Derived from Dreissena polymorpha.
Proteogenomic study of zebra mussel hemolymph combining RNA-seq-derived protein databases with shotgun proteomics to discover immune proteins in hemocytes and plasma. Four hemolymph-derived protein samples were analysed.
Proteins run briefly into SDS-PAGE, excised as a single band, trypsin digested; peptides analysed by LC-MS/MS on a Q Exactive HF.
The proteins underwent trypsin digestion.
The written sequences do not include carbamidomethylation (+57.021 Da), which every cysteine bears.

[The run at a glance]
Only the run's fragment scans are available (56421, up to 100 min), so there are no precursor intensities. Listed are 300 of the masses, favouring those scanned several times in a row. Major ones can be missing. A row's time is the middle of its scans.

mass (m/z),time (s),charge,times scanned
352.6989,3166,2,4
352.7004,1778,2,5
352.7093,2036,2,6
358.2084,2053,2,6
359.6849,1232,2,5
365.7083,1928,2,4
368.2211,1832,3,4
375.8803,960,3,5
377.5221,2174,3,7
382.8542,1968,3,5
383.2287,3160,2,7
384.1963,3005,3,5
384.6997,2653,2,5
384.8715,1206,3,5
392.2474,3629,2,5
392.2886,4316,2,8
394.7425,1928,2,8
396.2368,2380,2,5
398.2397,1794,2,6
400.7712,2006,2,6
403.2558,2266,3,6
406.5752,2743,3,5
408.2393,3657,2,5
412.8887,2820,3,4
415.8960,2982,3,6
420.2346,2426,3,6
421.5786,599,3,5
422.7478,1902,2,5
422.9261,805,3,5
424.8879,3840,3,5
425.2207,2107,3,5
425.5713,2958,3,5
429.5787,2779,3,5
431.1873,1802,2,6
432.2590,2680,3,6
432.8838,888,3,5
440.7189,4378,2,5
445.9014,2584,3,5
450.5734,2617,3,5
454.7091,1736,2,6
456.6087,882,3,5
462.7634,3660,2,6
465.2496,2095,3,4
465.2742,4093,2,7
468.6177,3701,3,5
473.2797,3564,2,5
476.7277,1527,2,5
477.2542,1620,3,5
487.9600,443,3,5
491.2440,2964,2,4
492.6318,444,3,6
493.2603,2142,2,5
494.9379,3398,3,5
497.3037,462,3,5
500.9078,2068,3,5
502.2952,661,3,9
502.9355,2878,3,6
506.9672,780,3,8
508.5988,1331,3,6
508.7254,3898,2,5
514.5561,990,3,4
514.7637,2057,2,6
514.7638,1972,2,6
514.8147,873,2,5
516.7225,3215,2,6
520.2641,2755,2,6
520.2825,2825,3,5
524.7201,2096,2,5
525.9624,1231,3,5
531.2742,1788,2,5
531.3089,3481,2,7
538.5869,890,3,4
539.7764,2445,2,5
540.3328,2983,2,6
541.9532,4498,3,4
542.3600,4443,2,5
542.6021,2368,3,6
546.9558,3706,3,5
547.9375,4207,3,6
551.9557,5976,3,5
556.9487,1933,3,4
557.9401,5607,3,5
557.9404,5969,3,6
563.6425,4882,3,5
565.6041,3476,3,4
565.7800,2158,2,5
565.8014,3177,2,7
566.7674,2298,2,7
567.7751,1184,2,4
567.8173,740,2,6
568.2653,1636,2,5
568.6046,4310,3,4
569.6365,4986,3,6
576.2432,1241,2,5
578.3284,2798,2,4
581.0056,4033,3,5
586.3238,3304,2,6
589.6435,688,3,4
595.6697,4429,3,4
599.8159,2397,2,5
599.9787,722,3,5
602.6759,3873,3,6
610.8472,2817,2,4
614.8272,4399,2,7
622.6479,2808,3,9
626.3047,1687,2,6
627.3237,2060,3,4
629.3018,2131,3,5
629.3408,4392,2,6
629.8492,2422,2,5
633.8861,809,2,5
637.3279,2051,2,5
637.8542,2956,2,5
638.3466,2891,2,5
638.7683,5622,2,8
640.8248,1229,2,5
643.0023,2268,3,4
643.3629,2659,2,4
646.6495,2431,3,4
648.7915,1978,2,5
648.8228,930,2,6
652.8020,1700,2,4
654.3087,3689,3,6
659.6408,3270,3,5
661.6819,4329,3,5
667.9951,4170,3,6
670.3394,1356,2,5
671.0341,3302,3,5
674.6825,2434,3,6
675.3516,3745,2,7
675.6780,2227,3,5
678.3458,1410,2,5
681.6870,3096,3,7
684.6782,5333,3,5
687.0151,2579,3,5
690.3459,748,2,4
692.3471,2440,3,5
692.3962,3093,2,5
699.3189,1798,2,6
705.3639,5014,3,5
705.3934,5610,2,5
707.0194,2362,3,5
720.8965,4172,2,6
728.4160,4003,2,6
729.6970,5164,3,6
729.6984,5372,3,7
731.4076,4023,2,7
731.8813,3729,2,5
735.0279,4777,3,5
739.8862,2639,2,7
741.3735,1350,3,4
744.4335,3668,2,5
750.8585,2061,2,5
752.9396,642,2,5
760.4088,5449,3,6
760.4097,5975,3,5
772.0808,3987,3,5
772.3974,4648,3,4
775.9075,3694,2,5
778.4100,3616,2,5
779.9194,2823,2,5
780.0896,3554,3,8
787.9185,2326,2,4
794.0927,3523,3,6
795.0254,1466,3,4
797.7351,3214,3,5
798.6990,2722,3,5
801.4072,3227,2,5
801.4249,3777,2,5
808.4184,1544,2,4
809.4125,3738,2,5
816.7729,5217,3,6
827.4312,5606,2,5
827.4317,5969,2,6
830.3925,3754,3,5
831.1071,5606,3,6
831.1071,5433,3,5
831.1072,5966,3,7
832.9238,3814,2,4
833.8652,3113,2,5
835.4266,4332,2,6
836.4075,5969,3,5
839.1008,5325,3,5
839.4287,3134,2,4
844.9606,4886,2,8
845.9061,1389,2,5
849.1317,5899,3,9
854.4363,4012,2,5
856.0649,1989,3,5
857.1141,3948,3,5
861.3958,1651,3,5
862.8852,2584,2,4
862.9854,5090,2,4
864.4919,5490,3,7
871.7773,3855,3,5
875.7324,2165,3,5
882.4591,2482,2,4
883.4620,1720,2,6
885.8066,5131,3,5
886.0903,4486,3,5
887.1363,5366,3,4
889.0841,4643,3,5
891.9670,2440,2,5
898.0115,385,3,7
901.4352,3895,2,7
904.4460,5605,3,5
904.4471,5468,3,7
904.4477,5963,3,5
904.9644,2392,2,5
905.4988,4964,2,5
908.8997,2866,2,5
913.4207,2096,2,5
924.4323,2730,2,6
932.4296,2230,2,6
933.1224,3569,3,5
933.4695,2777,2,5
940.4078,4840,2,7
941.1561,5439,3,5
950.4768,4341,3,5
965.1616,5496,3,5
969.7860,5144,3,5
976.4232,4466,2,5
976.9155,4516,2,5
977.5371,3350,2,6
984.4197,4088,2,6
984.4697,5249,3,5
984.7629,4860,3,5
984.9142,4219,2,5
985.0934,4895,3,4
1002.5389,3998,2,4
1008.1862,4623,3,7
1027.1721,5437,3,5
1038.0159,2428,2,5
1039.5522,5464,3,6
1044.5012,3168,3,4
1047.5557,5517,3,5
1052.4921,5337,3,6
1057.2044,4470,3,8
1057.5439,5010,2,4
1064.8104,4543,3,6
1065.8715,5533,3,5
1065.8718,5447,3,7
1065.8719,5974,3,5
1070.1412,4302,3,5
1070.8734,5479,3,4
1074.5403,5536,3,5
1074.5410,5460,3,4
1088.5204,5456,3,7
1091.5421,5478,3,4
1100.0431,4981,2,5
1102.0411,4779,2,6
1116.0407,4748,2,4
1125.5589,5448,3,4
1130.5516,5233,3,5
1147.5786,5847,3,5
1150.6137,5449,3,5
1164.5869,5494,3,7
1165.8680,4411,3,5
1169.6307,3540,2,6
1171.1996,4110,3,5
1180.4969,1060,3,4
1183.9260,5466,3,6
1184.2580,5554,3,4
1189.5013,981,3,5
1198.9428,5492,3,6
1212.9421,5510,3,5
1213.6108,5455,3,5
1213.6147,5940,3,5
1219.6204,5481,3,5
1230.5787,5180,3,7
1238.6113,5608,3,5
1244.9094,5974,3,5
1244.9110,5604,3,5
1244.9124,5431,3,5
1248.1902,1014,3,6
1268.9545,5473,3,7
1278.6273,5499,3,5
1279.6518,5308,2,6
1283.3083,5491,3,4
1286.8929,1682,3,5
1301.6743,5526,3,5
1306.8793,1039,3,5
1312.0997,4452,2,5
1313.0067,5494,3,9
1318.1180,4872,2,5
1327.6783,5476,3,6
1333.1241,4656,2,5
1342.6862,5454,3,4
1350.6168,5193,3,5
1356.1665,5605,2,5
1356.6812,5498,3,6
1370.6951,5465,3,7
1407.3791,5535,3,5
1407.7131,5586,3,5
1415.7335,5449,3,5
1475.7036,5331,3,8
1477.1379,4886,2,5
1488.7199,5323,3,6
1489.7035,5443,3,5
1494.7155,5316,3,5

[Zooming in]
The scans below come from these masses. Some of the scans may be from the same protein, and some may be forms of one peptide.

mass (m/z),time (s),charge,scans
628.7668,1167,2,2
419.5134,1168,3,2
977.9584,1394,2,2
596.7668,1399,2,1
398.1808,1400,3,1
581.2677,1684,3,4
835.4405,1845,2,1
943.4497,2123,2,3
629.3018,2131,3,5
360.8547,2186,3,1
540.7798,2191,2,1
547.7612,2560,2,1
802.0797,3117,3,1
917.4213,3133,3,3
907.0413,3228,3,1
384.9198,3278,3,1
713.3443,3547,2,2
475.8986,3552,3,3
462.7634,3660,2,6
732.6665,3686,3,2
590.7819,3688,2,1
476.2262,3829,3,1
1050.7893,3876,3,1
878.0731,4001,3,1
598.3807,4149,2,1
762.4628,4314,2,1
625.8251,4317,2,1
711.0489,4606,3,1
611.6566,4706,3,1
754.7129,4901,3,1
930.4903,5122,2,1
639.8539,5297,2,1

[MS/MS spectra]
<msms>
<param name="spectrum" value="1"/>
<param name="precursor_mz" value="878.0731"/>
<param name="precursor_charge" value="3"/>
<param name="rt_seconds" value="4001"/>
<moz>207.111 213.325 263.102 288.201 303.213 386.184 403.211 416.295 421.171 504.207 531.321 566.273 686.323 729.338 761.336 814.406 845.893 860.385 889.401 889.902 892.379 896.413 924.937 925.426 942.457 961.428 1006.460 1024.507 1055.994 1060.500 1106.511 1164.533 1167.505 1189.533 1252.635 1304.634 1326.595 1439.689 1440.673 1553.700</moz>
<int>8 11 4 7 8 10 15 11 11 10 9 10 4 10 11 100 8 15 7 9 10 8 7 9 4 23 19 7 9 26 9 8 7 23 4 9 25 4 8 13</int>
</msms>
First choice: TGFDTVYASHNLHEVTMYYPMR
ID confidence: 99%
From: Sulfatase N-terminal domain-containing protein (DPMN_027439, A0A9D4RDG2)
Peak labels:
y3	403.211
y4	566.273
y5	729.338
y6	860.385
y7	961.428
y8	1060.500
y9	1189.533
y10	1326.595
y11	1439.689
y12	1553.700
y13++	845.893
y14++	889.401
y15++	924.937
y16++	1006.460
y17++	1055.994
y18++	1106.511
b4	421.171
y3-NH3	386.184
b5-H2O	504.207
int FD	263.102
y14++ isotope	889.902

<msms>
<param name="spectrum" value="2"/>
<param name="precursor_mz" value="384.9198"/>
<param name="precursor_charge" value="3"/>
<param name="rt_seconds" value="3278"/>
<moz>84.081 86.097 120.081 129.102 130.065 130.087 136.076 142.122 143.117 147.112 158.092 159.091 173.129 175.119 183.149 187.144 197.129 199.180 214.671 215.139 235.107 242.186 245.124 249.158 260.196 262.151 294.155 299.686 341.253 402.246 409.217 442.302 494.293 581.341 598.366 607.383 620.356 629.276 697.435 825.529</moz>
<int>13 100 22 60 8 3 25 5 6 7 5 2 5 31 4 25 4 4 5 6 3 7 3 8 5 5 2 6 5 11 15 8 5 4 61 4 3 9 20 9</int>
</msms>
First choice: ITLKVPVNLR
ID confidence: 99%
From: Heat shock 70 kDa protein (DPMN_116257, A0A9D4KMT0)
Peak labels:
y1	175.119
y3	402.246
y5	598.366
y5++	299.686
y6	697.435
y7	825.529
b2	215.139
y1-NH3	158.092
y5-NH3	581.341
b2-H2O	197.129
a2	187.144
int LK	242.186
int LKV	341.253
int TLKV	442.302
imm K-NH3	84.081
imm L/I	86.097

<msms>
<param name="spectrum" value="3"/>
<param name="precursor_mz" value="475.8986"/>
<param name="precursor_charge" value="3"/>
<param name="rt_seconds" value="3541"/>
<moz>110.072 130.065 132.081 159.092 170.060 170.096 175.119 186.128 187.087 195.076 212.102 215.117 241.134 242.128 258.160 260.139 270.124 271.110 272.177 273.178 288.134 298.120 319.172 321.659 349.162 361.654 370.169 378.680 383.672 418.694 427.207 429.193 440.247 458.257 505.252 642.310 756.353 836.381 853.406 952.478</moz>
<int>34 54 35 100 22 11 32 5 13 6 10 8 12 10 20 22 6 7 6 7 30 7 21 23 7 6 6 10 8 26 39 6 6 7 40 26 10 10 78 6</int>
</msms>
First choice: WTWVPNHWSGR
ID confidence: 99%
From: Thaumatin-like protein (DPMN_098697, A0A9D4LCL7)
Peak labels:
y1	175.119
y3	319.172
y4	505.252
y5	642.310
y5++	321.659
y6	756.353
y6++	378.680
y7	853.406
y7++	427.207
y8	952.478
b2	288.134
y2-NH3	215.117
y6-NH3++	370.169
y7-NH3	836.381
y7-NH3++	418.694
b2-H2O	270.124
a2	260.139
int PN	212.102
int PNH	349.162
imm H	110.072
imm W	159.092

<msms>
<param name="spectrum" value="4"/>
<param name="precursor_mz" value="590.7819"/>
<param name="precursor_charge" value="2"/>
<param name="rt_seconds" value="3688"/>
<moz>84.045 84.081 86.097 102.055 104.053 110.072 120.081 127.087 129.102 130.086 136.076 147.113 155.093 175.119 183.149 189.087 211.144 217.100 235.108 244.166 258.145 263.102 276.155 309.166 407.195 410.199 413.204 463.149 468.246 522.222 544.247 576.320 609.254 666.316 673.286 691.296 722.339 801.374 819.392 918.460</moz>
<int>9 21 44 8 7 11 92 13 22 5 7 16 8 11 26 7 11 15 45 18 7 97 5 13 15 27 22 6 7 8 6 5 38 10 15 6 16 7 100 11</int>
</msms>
First choice: FDVPISDMEK
ID confidence: 99%
From: 40S ribosomal protein S15a (DPMN_024297, A0A9D4LNM8)
Peak labels:
y1	147.113
y2	276.155
y3	407.195
y4	522.222
y5	609.254
y6	722.339
y7	819.392
y7++	410.199
y8	918.460
b2	263.102
y1-H2O	129.102
y1-NH3	130.086
y2-H2O	258.145
y7-H2O	801.374
a2	235.108
int PI-CO	183.149
int PI	211.144
int PISD	413.204
int SDME	463.149
int PISDME	673.286
imm E-H2O	84.045
imm K-NH3	84.081
imm L/I	86.097
imm E	102.055
imm M	104.053
imm F	120.081

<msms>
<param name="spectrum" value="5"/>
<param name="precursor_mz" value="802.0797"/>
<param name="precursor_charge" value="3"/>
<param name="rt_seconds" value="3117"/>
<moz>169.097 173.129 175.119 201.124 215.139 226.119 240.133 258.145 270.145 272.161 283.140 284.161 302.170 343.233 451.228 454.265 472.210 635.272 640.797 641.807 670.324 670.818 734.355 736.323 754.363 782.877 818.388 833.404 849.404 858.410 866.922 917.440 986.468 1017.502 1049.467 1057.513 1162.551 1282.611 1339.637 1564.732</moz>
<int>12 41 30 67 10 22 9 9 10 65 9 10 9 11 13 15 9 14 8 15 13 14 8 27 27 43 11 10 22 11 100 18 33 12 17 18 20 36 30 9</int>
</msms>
First choice: SLAVSLTPAGPAGPQAHLTYCHR
ID confidence: 99%
From: Uncharacterized protein (DPMN_079866, A0A9D4BIQ5)
Peak labels:
y1	175.119
y3	472.210
y4	635.272
y5	736.323
y6	849.404
y7	986.468
y8	1057.513
y10	1282.611
y10++	641.807
y11	1339.637
y11++	670.324
y13++	754.363
y14	1564.732
y14++	782.877
y15++	818.388
y16++	866.922
y17++	917.440
y19++	1017.502
b2	201.124
b3	272.161
y16-NH3++	858.410
a2	173.129
int PA	169.097
int LT	215.139
int PQ	226.119
int AVS-H2O	240.133
int AVS	258.145
int TPA	270.145
int GPQ	283.140
int SLT-H2O	284.161
int SLT	302.170
int PAGPQ	451.228

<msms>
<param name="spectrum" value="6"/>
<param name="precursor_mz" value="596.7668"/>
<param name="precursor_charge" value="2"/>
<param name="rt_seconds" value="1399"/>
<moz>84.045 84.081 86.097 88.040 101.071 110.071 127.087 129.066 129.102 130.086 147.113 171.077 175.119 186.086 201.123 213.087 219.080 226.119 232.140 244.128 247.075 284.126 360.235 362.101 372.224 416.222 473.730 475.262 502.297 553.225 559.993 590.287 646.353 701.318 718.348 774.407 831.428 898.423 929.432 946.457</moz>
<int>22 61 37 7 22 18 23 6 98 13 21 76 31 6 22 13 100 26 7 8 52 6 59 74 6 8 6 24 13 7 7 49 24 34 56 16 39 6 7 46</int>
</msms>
First choice: DMDLQDDKGR
ID confidence: 99%
From: Heat shock 70 kDa protein (DPMN_116257, A0A9D4KMT0)
Peak labels:
y1	175.119
y2	232.140
y3	360.235
y4	475.262
y5	590.287
y6	718.348
y7	831.428
y7++	416.222
y8	946.457
y8++	473.730
b2	247.075
b3	362.101
y6-NH3	701.318
y8-NH3	929.432
a1	88.040
a2	219.080
int DK	244.128
imm Q-NH3	84.045
imm K-NH3	84.081
imm L/I	86.097
imm Q	101.071

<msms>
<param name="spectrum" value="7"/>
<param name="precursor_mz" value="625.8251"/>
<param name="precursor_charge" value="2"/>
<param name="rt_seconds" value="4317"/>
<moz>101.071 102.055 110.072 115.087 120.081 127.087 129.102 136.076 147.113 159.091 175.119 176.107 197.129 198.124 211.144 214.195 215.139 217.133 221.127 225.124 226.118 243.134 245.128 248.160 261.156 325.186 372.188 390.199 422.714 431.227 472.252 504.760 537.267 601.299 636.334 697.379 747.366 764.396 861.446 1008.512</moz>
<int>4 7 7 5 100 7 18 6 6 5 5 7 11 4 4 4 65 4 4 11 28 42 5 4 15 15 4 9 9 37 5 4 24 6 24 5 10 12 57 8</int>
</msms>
First choice: ELFPQVFEGGK
ID confidence: 99%
From: Uncharacterized protein (DPMN_079866, A0A9D4BIQ5)
Peak labels:
y1	147.113
y3	261.156
y5	537.267
y6	636.334
y7	764.396
y8++	431.227
y9	1008.512
y9++	504.760
b2	243.134
b3	390.199
b7	861.446
y1-H2O	129.102
y7-NH3	747.366
y8-NH3++	422.714
b2-H2O	225.124
b3-H2O	372.188
a1	102.055
a2	215.139
int PQ-CO	198.124
int FP-CO	217.133
int PQ	226.118
int FP	245.128
int PQV	325.186
int FPQV	472.252
int PQVFE	601.299
imm Q	101.071
imm F	120.081

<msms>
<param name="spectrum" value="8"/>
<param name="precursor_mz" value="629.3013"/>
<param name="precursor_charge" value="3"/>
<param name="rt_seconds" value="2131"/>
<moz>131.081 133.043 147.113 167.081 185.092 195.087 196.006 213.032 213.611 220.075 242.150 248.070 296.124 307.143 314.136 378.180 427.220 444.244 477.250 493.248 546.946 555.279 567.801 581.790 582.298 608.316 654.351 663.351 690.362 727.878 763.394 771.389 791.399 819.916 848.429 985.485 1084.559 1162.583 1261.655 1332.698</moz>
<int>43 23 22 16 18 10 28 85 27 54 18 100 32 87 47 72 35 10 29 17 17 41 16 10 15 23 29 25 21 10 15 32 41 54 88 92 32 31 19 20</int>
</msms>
First choice: SCPSELQVHGTGGVVACK
ID confidence: 99%
From: Thaumatin-like protein (DPMN_098697, A0A9D4LCL7)
Peak labels:
y1	147.113
y2	307.143
y3	378.180
y4	477.250
y7	690.362
y8	791.399
y9	848.429
y10	985.485
y10++	493.248
y11	1084.559
y13++	663.351
y14++	727.878
y15++	771.389
y16++	819.916
y16+++	546.946
b2	248.070
y13-H2O++	654.351
a2	220.075
int PS-H2O	167.081
int PS	185.092
int HG	195.087
int LQ	242.150
int PSE-H2O	296.124
int PSE	314.136
int PSEL	427.220
int PSELQ	555.279
imm C(cam)	133.043

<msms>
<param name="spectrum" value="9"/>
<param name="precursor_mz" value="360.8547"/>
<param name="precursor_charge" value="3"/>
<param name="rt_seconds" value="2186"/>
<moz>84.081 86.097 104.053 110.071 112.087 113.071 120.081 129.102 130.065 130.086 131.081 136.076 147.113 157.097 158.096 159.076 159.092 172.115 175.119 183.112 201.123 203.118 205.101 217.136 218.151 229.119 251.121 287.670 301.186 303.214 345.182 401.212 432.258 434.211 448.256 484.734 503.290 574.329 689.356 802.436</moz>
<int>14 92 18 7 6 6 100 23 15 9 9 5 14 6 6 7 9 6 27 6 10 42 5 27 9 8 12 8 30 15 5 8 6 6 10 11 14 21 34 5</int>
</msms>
First choice: FMLDAAEKR
ID confidence: 99%
From: NAD(P)-binding domain-containing protein (DPMN_133968, A0A9D4FWD1)
Peak labels:
y1	175.119
y2	303.214
y3	432.258
y4	503.290
y5	574.329
y5++	287.670
y6	689.356
y6++	345.182
y7	802.436
a2	251.121
int LD-CO	201.123
int LD	229.119
imm K-NH3	84.081
imm L/I	86.097
imm M	104.053
imm R-NH3	112.087
imm F	120.081

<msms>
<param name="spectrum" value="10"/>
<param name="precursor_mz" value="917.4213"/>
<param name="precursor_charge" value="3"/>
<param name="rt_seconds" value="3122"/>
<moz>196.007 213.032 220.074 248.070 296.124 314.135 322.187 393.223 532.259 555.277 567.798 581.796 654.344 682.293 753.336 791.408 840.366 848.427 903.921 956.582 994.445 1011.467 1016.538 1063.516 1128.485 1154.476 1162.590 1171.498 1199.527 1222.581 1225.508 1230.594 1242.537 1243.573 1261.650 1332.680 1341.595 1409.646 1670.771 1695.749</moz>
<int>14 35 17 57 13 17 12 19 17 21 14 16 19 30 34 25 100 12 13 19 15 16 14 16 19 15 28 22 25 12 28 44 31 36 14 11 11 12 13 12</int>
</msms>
First choice: SCPSELQVHGTGGVVACK(carb)SACEAFR
ID confidence: 40%
From: Thaumatin-like protein (DPMN_098697, A0A9D4LCL7), if the peptide is right
Peak labels:
y2	322.187
y3	393.223
y5	682.293
y6	753.336
y7	840.366
y8	1011.467
y9	1171.498
y10	1242.537
y11	1341.595
b2	248.070
b14	1409.646
y8-NH3	994.445
y9-NH3	1154.476
y10-NH3	1225.508
y16-NH3	1695.749
y23-NH3++	1243.573
a2	220.074
int PSE-H2O	296.124
int PSE	314.135
int PSELQ	555.277
int PSELQV	654.344

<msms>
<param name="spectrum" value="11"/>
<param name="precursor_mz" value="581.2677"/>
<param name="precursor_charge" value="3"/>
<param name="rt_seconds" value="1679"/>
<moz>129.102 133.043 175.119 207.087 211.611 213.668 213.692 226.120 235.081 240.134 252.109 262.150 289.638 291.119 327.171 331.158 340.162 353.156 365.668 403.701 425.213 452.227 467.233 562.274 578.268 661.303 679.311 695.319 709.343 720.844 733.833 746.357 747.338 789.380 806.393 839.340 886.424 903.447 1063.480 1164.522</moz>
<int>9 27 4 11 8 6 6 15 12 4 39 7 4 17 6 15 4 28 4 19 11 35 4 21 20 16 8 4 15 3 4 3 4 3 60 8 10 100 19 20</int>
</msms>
First choice: HNTPQTCPPFHYSR
ID confidence: 99%
From: Thaumatin-like protein (DPMN_098697, A0A9D4LCL7)
Peak labels:
y1	175.119
y2	262.150
y3	425.213
y4	562.274
y5	709.343
y6	806.393
y6++	403.701
y7	903.447
y7++	452.227
y8	1063.480
y9	1164.522
y11++	695.319
b2	252.109
b3	353.156
b5	578.268
b5++	289.638
b6	679.311
b6++	340.162
b7	839.340
y7-NH3	886.424
b2-NH3	235.081
b6-H2O	661.303
b6-H2O++	331.158
int PQ	226.120
imm C(cam)	133.043

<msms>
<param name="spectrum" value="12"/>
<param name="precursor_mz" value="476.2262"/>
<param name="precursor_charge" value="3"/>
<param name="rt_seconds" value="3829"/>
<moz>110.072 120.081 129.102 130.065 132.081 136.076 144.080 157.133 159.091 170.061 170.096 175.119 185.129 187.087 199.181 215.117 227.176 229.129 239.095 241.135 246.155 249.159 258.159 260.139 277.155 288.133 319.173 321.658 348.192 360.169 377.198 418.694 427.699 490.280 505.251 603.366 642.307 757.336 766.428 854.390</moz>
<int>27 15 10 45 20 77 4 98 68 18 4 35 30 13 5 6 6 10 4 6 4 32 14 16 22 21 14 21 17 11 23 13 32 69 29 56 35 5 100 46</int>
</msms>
Compared with scan 3, the neutral mass is about 0.98 Da heavier. The peaks in common include that scan's b2, y1, y3, y4, y5 and y5++. Shifted by that mass, divided by the ion's charge: that scan's y6 to 757.336, y7 to 854.390, y7++ to 427.699.
First choice: WTWVPN(deam)HWSGR
ID confidence: 99%
From: Thaumatin-like protein (DPMN_098697, A0A9D4LCL7)
Peak labels:
y1	175.119
y3	319.173
y4	505.251
y5	642.307
y5++	321.658
y6	757.336
y7	854.390
y7++	427.699
b2	288.133
y7-H2O++	418.694
a2	260.139
imm H	110.072
imm W	159.091

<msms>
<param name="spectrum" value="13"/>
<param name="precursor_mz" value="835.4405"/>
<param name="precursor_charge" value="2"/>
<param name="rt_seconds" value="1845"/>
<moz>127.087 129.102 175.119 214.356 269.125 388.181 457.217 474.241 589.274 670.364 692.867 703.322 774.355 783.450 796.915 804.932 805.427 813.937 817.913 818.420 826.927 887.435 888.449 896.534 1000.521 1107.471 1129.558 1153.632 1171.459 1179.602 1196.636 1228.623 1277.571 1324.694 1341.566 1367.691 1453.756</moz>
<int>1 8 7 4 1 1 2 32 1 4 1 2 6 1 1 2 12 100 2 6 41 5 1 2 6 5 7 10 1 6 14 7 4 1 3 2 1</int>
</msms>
First choice: unknown

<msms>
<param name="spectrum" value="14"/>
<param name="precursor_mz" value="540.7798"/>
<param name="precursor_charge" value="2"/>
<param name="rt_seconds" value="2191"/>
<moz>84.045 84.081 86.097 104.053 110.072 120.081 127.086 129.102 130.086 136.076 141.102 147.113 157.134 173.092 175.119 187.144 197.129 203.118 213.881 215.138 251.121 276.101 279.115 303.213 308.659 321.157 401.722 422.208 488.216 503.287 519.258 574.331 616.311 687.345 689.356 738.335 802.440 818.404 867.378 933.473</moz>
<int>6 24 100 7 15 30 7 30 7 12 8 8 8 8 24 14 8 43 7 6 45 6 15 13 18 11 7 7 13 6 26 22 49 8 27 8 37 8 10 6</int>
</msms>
The same neutral mass as scan 9, in a different charge state and at about the same time. Recurring here: that scan's y1, y2, y4, y5, y6 and y7.
First choice: FMLDAAEKR
ID confidence: 99%
From: NAD(P)-binding domain-containing protein (DPMN_133968, A0A9D4FWD1)
Peak labels:
y1	175.119
y2	303.213
y4	503.287
y5	574.331
y6	689.356
y7	802.440
y7++	401.722
y8	933.473
b2	279.115
a2	251.121
imm E-H2O	84.045
imm K-NH3	84.081
imm L/I	86.097
imm M	104.053
imm F	120.081

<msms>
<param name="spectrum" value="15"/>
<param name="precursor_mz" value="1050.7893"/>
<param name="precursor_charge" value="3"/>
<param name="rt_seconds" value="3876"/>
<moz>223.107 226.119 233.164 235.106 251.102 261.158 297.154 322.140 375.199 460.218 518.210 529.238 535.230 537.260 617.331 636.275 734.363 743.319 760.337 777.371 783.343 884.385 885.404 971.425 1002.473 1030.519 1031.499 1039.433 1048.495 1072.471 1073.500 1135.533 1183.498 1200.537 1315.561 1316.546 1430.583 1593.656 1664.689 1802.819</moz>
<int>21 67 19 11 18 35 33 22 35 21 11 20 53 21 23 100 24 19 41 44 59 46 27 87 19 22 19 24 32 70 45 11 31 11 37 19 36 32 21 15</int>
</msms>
First choice: IFK(carb)NACPQAYSYAYDDQTSTFTCNNK
ID confidence: 85%
From: Thaumatin-like protein (DPMN_098697, A0A9D4LCL7)
Peak labels:
y3	375.199
y4	535.230
y5	636.275
y6	783.343
y7	884.385
y8	971.425
y9	1072.471
y10	1200.537
y11	1315.561
y12	1430.583
y13	1593.656
y14	1664.689
y17++	1039.433
b2	261.158
b5	617.331
b6	777.371
b8	1002.473
b9	1073.500
b9++	537.260
y4-NH3	518.210
y10-NH3	1183.498
b6-NH3	760.337
a2	233.164
int YS-CO	223.107
int PQ	226.119
int AY	235.106
int YS	251.102
int PQA	297.154
int AYS	322.140
int PQAY	460.218

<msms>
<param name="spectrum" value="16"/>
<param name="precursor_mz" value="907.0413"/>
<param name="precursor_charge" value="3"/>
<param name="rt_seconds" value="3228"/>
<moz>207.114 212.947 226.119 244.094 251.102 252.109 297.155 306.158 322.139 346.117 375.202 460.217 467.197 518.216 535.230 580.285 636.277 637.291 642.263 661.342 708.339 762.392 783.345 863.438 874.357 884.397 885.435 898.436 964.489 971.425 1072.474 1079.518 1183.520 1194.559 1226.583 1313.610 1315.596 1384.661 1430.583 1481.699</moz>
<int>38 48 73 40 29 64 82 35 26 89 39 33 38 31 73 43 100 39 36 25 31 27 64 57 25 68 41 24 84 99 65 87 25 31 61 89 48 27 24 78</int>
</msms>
Against scan 15, this peptide measures about 431.24 Da lighter. The peaks in common include that scan's y3, y4, y5, y6, y7, y8, y9 and y12. Moved by the same mass: scan 15's b9 to 642.263 (b6 here).
First choice: NACPQAYSYAYDDQTSTFTCNNK
ID confidence: 90%
From: Thaumatin-like protein (DPMN_098697, A0A9D4LCL7)
Peak labels:
y3	375.202
y4	535.230
y5	636.277
y6	783.345
y7	884.397
y8	971.425
y9	1072.474
y12	1430.583
b3	346.117
b6	642.263
b8-H2O	874.357
int PQA	297.155
int AYS	322.139
int PQAY	460.217

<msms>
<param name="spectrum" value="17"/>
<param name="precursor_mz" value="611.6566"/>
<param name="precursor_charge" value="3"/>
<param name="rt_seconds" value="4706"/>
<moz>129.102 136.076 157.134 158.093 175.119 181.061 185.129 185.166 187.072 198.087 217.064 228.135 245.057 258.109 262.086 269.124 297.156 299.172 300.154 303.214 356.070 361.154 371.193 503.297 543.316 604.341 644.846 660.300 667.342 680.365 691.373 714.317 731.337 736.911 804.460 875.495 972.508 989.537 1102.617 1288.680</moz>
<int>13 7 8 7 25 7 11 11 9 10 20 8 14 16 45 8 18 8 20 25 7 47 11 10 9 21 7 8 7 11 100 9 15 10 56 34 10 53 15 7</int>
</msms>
First choice: M(ox)NVLADALNAISTAEKR
ID confidence: 99%
From: 40S ribosomal protein S15a (DPMN_024297, A0A9D4LNM8)
Peak labels:
y1	175.119
y2	303.214
y4	503.297
y5	604.341
y6	691.373
y7	804.460
y8	875.495
y9	989.537
y10	1102.617
y12	1288.680
y12++	644.846
y13++	680.365
y14++	736.911
b2	262.086
b3	361.154
b6	660.300
b7	731.337
y1-NH3	158.093
y9-NH3	972.508
b2-CH4SO	198.087
b2-NH3	245.057
b3-CH4SO	297.156
b7-CH4SO	667.342
b7-NH3	714.317
int LA-CO	157.134
int LA	185.129
int AD	187.072
int LN	228.135
int ADA	258.109
int ALN	299.172
int LAD	300.154
int LADA	371.193

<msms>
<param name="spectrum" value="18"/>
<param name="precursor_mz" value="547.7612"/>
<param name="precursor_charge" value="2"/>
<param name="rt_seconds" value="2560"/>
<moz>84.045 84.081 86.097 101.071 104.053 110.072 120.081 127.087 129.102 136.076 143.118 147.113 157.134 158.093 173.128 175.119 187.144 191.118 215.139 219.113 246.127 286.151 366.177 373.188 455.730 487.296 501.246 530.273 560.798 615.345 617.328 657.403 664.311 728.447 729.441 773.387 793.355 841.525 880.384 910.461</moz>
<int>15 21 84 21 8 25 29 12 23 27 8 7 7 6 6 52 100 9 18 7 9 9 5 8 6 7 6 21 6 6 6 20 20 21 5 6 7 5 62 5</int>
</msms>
First choice: TLSEYYYR
ID confidence: 99%
From: Sulfatase N-terminal domain-containing protein (DPMN_027439, A0A9D4RDG2)
Peak labels:
y1	175.119
y3	501.246
y4	664.311
y5	793.355
y6	880.384
b2	215.139
y1-NH3	158.093
a2	187.144
imm E-H2O	84.045
imm L/I	86.097
imm Y	136.076

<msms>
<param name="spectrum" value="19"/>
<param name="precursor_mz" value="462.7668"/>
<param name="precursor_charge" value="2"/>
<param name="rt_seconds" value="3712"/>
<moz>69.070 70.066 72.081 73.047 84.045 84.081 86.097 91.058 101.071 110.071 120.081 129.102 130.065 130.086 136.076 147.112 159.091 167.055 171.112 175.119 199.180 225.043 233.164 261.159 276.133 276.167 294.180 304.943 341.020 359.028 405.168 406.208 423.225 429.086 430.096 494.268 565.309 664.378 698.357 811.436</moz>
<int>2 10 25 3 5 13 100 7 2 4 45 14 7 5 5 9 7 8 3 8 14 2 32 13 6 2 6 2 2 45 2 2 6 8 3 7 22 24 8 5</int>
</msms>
First choice: LFVAAFTR
ID confidence: 99%
From: Uncharacterized protein (DPMN_017313, A0A9D4NG87)
Peak labels:
y1	175.119
y2	276.167
y4	494.268
y5	565.309
y6	664.378
y7	811.436
b2	261.159
y3-NH3	406.208
a2	233.164
int VA	171.112
imm V	72.081
imm L/I	86.097
imm F	120.081

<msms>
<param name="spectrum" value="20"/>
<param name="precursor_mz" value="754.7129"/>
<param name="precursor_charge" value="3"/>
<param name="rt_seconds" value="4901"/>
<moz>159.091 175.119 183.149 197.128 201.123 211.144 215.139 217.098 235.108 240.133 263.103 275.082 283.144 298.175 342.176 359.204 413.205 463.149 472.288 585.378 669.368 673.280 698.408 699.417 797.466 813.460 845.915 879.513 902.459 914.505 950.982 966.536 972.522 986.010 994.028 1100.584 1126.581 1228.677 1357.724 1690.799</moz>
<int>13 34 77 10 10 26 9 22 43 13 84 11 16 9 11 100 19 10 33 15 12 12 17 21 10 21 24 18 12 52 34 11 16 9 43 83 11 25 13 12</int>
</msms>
Compared with scan 4, the neutral mass is about 1081.57 Da heavier. The peaks in common include scan 4's b2. Moved by the same mass, divided by the ion's charge: that scan's y1 to 1228.677 (y10 here), y2 to 1357.724 (y11 here), y7++ to 950.982 (y16++ here).
First choice: FDVPISDMEKWTNNLLPSR
ID confidence: 99%
From: 40S ribosomal protein S15a (DPMN_024297, A0A9D4LNM8)
Peak labels:
y1	175.119
y3	359.204
y4	472.288
y5	585.378
y6	699.417
y7	813.460
y8	914.505
y9	1100.584
y10	1228.677
y11	1357.724
y14++	845.915
y15++	902.459
y16++	950.982
b2	263.103
y3-NH3	342.176
a2	235.108
int PI-CO	183.149
int VP	197.128
int IS	201.123
int PI	211.144
int PIS	298.175
int PISD	413.205
int SDME	463.149
imm W	159.091

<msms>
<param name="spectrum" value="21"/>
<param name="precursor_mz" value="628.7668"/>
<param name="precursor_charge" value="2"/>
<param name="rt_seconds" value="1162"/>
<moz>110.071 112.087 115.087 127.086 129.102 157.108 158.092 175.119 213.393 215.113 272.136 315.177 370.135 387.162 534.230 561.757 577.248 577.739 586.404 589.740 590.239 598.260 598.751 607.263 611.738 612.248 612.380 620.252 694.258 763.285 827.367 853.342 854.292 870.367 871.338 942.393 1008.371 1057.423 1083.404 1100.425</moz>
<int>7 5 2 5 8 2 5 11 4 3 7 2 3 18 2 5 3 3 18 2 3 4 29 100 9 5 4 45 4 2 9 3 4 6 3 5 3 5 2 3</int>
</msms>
First choice: RDDFCCK(carb)GR
ID confidence: 90%
From: Thaumatin-like protein (DPMN_098697, A0A9D4LCL7)
Peak labels:
y1	175.119
y6	870.367
y8	1100.425
b2	272.136
b3	387.162
b4	534.230
b5	694.258
b6	854.292
y1-H2O	157.108
y1-NH3	158.092
y2-NH3	215.113
y6-NH3	853.342
y8-NH3	1083.404
b3-NH3	370.135
b7-NH3	1008.371
p-NH3++	620.252
imm R-NH3	112.087

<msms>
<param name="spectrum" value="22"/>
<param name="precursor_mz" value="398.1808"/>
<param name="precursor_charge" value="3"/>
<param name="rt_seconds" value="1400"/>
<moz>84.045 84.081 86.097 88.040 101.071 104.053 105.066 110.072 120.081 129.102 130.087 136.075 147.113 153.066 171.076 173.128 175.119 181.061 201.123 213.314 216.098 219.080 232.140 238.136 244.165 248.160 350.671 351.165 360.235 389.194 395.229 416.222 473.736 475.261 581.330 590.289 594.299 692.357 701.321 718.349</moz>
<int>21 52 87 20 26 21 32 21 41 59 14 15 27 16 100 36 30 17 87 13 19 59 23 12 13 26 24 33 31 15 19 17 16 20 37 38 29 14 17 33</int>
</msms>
Same neutral mass as scan 6, in a different charge state and at about the same time. Recurring here: scan 6's y1, y2, y3, y4, y5, y6, y7++ and y8++.
First choice: DMDLQDDKGR
ID confidence: 99%
From: Heat shock 70 kDa protein (DPMN_116257, A0A9D4KMT0)
Peak labels:
y1	175.119
y2	232.140
y3	360.235
y4	475.261
y4++	238.136
y5	590.289
y6	718.349
y7++	416.222
y8++	473.736
y6-NH3	701.321
y6-H2O++	350.671
y6-NH3++	351.165
a1	88.040
a2	219.080
imm Q-NH3	84.045
imm K-NH3	84.081
imm L/I	86.097
imm Q	101.071
imm M	104.053

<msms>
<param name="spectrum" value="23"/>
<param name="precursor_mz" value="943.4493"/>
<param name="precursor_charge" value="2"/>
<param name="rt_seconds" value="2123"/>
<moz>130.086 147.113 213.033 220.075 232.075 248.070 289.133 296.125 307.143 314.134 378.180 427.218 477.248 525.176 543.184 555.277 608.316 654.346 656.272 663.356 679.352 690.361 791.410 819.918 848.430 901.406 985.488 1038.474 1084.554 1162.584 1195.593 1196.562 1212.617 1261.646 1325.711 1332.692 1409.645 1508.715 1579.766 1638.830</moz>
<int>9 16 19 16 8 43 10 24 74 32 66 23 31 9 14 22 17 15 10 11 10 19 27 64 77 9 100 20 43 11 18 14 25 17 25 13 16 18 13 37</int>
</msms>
Same neutral mass as scan 8, in a different charge state and at about the same time. The peaks in common include scan 8's y4, y7, y8, y9, y10, y11, y13++ and y16++.
First choice: SCPSELQVHGTGGVVACK
ID confidence: 99%
From: Thaumatin-like protein (DPMN_098697, A0A9D4LCL7)
Peak labels:
y1	147.113
y2	307.143
y3	378.180
y4	477.248
y7	690.361
y8	791.410
y9	848.430
y10	985.488
y11	1084.554
y12	1212.617
y13	1325.711
y13++	663.356
y16	1638.830
y16++	819.918
b2	248.070
b8	901.406
b9	1038.474
b14	1409.645
b15	1508.715
b16	1579.766
y1-NH3	130.086
y2-H2O	289.133
y12-NH3	1195.593
y13-H2O++	654.346
b5-H2O	543.184
b6-H2O	656.272
a2	220.075
int AC	232.075
int PSE-H2O	296.125
int PSE	314.134
int PSEL	427.218
int PSELQ	555.277

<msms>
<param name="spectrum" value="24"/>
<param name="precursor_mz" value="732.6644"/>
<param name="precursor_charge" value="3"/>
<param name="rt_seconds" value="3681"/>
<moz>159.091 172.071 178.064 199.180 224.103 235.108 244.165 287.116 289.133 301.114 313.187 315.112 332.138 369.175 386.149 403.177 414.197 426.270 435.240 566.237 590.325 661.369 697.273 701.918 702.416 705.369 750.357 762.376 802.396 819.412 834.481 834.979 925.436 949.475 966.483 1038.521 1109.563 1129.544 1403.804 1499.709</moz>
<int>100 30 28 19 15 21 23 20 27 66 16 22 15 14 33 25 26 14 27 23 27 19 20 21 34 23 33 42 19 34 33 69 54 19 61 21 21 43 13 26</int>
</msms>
First choice: unknown

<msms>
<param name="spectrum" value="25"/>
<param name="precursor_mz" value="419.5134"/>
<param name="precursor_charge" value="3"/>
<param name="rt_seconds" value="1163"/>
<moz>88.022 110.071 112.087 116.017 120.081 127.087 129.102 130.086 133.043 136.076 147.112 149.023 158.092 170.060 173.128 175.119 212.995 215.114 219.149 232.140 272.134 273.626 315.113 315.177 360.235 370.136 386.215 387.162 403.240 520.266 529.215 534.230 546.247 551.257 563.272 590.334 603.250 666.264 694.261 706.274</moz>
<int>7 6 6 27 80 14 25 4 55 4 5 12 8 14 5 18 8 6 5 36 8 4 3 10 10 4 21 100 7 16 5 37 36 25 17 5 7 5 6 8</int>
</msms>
The same neutral mass as scan 21, in a different charge state and at about the same time. Recurring here: that scan's b2, b3, b4, b5 and y1.
First choice: RDDFCCK(carb)GR
ID confidence: 90%
From: Thaumatin-like protein (DPMN_098697, A0A9D4LCL7)
Peak labels:
y1	175.119
y2	232.140
y3	403.240
y4	563.272
b2	272.134
b3	387.162
b4	534.230
b5	694.261
y1-NH3	158.092
y2-NH3	215.114
y3-NH3	386.215
y4-NH3	546.247
y4-NH3++	273.626
y5-NH3	706.274
b3-NH3	370.136
a5	666.264
imm R-NH3	112.087
imm F	120.081
imm C(cam)	133.043

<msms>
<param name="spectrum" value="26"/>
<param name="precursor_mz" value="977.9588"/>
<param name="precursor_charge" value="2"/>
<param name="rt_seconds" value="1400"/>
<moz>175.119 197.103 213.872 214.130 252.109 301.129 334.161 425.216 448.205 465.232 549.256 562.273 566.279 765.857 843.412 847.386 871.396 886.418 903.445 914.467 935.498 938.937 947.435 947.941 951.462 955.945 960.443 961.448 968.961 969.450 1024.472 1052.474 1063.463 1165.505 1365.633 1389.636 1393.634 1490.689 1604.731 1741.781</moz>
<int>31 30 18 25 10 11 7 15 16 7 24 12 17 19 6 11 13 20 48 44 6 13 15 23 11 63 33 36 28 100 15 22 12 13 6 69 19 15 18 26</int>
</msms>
Against scan 11, the neutral mass is about 213.12 Da heavier. The peaks in common include that scan's y1, y3, y4 and y7. Shifted by that mass: scan 11's b2 to 465.232 (b4 here), b3 to 566.279 (b5 here), b7 to 1052.474 (b9 here).
First choice: GRHNTPQTCPPFHYSR
ID confidence: 99%
From: Thaumatin-like protein (DPMN_098697, A0A9D4LCL7)
Peak labels:
y1	175.119
y3	425.216
y4	562.273
y7	903.445
y11	1389.636
y12	1490.689
y13	1604.731
y14	1741.781
y14++	871.396
b2	214.130
b4	465.232
b5	566.279
b9	1052.474
b12	1393.634
b13++	765.857
b14++	847.386
y7-NH3	886.418
b2-NH3	197.103
b3-NH3	334.161
b4-NH3	448.205
b5-NH3	549.256
a9	1024.472
p-H2O++	968.961
p-NH3++	969.450
int HN	252.109
int HY	301.129

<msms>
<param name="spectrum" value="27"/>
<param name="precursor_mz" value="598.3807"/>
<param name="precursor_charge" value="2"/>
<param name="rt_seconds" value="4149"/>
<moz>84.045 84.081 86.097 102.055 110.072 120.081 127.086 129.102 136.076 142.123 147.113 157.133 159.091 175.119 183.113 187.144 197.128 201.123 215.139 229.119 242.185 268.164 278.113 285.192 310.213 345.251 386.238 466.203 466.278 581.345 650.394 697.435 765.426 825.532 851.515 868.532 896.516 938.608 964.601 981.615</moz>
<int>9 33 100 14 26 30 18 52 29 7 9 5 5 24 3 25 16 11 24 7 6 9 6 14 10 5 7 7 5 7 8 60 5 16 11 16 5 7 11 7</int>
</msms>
First choice: ITLK(carb)VPVNLR
ID confidence: 40%
From: Heat shock 70 kDa protein (DPMN_116257, A0A9D4KMT0), if the peptide is right
Peak labels:
y1	175.119
y6	697.435
y7	868.532
y8	981.615
b2	215.139
y5-NH3	581.345
y7-NH3	851.515
y8-NH3	964.601
b2-H2O	197.128
b3-H2O	310.213
a2	187.144
int LK(carb)	285.192
int TLK(carb)	386.238
imm L/I	86.097

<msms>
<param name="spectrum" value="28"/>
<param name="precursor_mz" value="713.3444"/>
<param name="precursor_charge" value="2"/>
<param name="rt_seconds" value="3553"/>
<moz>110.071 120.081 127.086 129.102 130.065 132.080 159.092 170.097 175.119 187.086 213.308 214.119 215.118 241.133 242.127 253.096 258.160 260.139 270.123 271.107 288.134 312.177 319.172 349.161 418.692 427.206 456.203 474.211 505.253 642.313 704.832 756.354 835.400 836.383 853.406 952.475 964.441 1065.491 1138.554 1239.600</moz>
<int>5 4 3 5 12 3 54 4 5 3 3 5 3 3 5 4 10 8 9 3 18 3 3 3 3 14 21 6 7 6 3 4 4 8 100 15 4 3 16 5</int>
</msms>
The same neutral mass as scan 3, in a different charge state and at about the same time. The peaks in common include that scan's y1, y3, y4, y5, y6, y7, y7++ and y8.
First choice: WTWVPNHWSGR
ID confidence: 99%
From: Thaumatin-like protein (DPMN_098697, A0A9D4LCL7)
Peak labels:
y1	175.119
y3	319.172
y4	505.253
y5	642.313
y6	756.354
y7	853.406
y7++	427.206
y8	952.475
y9	1138.554
y10	1239.600
b2	288.134
b3	474.211
y7-H2O	835.400
y7-NH3	836.383
y7-NH3++	418.692
b2-H2O	270.123
b3-H2O	456.203
a2	260.139
p-NH3++	704.832
int PNH	349.161
imm H	110.071
imm W	159.092

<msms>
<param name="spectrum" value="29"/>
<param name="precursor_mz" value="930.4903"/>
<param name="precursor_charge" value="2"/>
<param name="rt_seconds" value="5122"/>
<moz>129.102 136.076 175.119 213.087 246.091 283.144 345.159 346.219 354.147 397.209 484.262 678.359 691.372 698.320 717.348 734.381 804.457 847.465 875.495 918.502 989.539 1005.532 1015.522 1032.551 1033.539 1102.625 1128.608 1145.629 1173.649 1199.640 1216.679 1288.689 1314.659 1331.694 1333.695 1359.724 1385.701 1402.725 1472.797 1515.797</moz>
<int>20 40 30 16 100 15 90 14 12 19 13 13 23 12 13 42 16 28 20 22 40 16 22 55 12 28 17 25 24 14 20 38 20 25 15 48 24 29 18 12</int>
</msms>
First choice: MNVLADALNAISTAEK(carb)R
ID confidence: 85%
From: 40S ribosomal protein S15a (DPMN_024297, A0A9D4LNM8)
Peak labels:
y1	175.119
y2	346.219
y6	734.381
y7	847.465
y8	918.502
y9	1032.551
y10	1145.629
y11	1216.679
y12	1331.694
y13	1402.725
y14	1515.797
b2	246.091
b3	345.159
b13	1314.659
b14	1385.701
y6-NH3	717.348
y9-NH3	1015.522
y10-NH3	1128.608
y11-NH3	1199.640
b7-NH3	698.320

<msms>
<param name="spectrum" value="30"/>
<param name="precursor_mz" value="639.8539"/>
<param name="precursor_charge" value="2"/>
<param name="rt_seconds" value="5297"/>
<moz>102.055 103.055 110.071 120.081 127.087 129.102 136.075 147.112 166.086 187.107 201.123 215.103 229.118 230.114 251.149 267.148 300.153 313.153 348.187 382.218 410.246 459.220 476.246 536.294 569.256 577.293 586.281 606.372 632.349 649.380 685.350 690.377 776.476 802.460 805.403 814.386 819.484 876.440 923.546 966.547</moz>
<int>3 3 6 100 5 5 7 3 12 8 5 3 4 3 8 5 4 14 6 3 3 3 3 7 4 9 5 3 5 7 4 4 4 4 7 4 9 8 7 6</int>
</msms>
First choice: HLGGK(carb)ILGFFF
ID confidence: 90%
From: 40S ribosomal protein S15a (DPMN_024297, A0A9D4LNM8)
Peak labels:
y1	166.086
y2	313.153
b2	251.149
b5	536.294
b6	649.380
b8	819.484
b8++	410.246
b9	966.547
b6-NH3	632.349
b8-NH3	802.460
imm H	110.071
imm F	120.081

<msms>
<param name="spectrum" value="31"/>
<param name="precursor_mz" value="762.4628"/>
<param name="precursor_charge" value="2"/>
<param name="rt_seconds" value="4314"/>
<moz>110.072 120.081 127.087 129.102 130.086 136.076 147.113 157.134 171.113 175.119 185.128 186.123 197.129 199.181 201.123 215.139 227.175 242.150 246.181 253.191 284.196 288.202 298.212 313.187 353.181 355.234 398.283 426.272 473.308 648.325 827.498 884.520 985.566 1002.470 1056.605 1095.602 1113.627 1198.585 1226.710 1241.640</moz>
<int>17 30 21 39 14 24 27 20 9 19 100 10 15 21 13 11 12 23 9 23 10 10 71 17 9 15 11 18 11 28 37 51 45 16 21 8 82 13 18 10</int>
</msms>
First choice: IALLGATGPSGLQVVK
ID confidence: 99%
From: NAD(P)-binding domain-containing protein (DPMN_133968, A0A9D4FWD1)
Peak labels:
y1	147.113
y2	246.181
y4	473.308
y8	827.498
y9	884.520
y10	985.566
y11	1056.605
y12	1113.627
y13	1226.710
b2	185.128
b3	298.212
y1-H2O	129.102
y1-NH3	130.086
a2	157.134
int LG	171.113
int LL-CO	199.181
int LL	227.175
int LQ	242.150
int LLG	284.196
int ALLG	355.234

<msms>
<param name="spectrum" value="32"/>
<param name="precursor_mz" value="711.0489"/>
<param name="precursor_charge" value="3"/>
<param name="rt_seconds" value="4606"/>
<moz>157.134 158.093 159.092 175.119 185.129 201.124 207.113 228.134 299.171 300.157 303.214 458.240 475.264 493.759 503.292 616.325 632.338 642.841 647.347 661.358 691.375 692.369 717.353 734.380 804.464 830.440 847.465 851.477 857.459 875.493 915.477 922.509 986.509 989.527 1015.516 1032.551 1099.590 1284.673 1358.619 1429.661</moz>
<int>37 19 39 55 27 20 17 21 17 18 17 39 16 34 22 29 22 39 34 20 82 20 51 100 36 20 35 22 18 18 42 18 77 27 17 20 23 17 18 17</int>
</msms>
Compared with scan 29, the neutral mass is about 271.16 Da heavier. The peaks in common include that scan's y1, y6, y7 and y9. Shifted by that mass: scan 29's b3 to 616.325 (b5 here).
First choice: VRM(ox)NVLADALNAISTAEK(carb)R
ID confidence: 65%
From: 40S ribosomal protein S15a (DPMN_024297, A0A9D4LNM8), if the peptide is right
Peak labels:
y1	175.119
y3	475.264
y5	647.347
y6	734.380
y7	847.465
y9	1032.551
b5	616.325
b8	915.477
b8++	458.240
b9	986.509
b9++	493.759
b10	1099.590
b12	1284.673
b12++	642.841
y1-NH3	158.093
y6-NH3	717.353
y7-NH3	830.440
y9-NH3	1015.516
b8-CH4SO	851.477
b9-CH4SO	922.509
int LA-CO	157.134
int LA	185.129
int IS	201.124
int LN	228.134
int ALN	299.171
int LAD	300.157

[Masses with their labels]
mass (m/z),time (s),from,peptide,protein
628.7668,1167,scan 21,RDDFCCK(carb)GR,Thaumatin-like protein (A0A9D4LCL7)
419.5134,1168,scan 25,RDDFCCK(carb)GR,Thaumatin-like protein (A0A9D4LCL7)
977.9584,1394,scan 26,GRHNTPQTCPPFHYSR,Thaumatin-like protein (A0A9D4LCL7)
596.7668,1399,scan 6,DMDLQDDKGR,Heat shock 70 kDa protein (A0A9D4KMT0)
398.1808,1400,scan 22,DMDLQDDKGR,Heat shock 70 kDa protein (A0A9D4KMT0)
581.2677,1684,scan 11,HNTPQTCPPFHYSR,Thaumatin-like protein (A0A9D4LCL7)
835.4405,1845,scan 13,unknown,-
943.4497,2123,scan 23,SCPSELQVHGTGGVVACK,Thaumatin-like protein (A0A9D4LCL7)
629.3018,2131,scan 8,SCPSELQVHGTGGVVACK,Thaumatin-like protein (A0A9D4LCL7)
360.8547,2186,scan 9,FMLDAAEKR,NAD(P)-binding domain-containing protein (A0A9D4FWD1)
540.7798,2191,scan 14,FMLDAAEKR,NAD(P)-binding domain-containing protein (A0A9D4FWD1)
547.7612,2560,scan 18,TLSEYYYR,Sulfatase N-terminal domain-containing protein (A0A9D4RDG2)
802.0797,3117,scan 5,SLAVSLTPAGPAGPQAHLTYCHR,Uncharacterized protein (A0A9D4BIQ5)
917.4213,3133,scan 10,SCPSELQVHGTGGVVACK(carb)SACEAFR (only a guess),"Thaumatin-like protein (A0A9D4LCL7), if the peptide is right"
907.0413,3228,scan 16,NACPQAYSYAYDDQTSTFTCNNK,Thaumatin-like protein (A0A9D4LCL7)
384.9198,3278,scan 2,ITLKVPVNLR,Heat shock 70 kDa protein (A0A9D4KMT0)
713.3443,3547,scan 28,WTWVPNHWSGR,Thaumatin-like protein (A0A9D4LCL7)
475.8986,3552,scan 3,WTWVPNHWSGR,Thaumatin-like protein (A0A9D4LCL7)
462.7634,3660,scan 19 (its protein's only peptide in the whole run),LFVAAFTR,Uncharacterized protein (A0A9D4NG87) (rests on one peptide)
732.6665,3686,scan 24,unknown,-
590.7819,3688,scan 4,FDVPISDMEK,40S ribosomal protein S15a (A0A9D4LNM8)
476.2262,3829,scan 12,WTWVPN(deam)HWSGR,Thaumatin-like protein (A0A9D4LCL7)
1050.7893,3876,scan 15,IFK(carb)NACPQAYSYAYDDQTSTFTCNNK,Thaumatin-like protein (A0A9D4LCL7)
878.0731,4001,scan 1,TGFDTVYASHNLHEVTMYYPMR,Sulfatase N-terminal domain-containing protein (A0A9D4RDG2)
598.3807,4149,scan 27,ITLK(carb)VPVNLR (only a guess),"Heat shock 70 kDa protein (A0A9D4KMT0), if the peptide is right"
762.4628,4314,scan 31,IALLGATGPSGLQVVK,NAD(P)-binding domain-containing protein (A0A9D4FWD1)
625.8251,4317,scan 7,ELFPQVFEGGK,Uncharacterized protein (A0A9D4BIQ5)
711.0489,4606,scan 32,VRM(ox)NVLADALNAISTAEK(carb)R (uncertain),"40S ribosomal protein S15a (A0A9D4LNM8), if the peptide is right"
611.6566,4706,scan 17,M(ox)NVLADALNAISTAEKR,40S ribosomal protein S15a (A0A9D4LNM8)
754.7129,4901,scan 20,FDVPISDMEKWTNNLLPSR,40S ribosomal protein S15a (A0A9D4LNM8)
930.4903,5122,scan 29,MNVLADALNAISTAEK(carb)R,40S ribosomal protein S15a (A0A9D4LNM8)
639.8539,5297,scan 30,HLGGK(carb)ILGFFF,40S ribosomal protein S15a (A0A9D4LNM8)

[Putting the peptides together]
- Scans 1 and 18: 2 peptides of Sulfatase N-terminal domain-containing protein (DPMN_027439, A0A9D4RDG2). These scans cover residues 357-378 and 427-434 of its 518 residues.
- Scans 2, 6 and 22: 2 peptides of Heat shock 70 kDa protein (DPMN_116257, A0A9D4KMT0). These scans cover residues 115-124 and 318-327 of its 584 residues. Scan 27 may belong here too.
- Scans 3, 8, 11, 12, 15, 16, 21, 23, 25, 26 and 28: 7 peptides of Thaumatin-like protein (DPMN_098697, A0A9D4LCL7). These scans cover residues 52-62, 155-172 and 180-228 of its 241 residues. Scan 10 may belong here too.
- Scans 4, 17, 20, 29 and 30: 4 peptides of 40S ribosomal protein S15a (DPMN_024297, A0A9D4LNM8). These scans cover residues 4-20, 79-97 and 120-130 of its 130 residues. Scan 32 may belong here too.
- Scans 5 and 7: 2 peptides of Uncharacterized protein (DPMN_079866, A0A9D4BIQ5). These scans cover residues 75-85 and 245-267 of its 353 residues.
- Scans 9, 14 and 31: 2 peptides of NAD(P)-binding domain-containing protein (DPMN_133968, A0A9D4FWD1). These scans cover residues 3-18 and 198-206 of its 218 residues.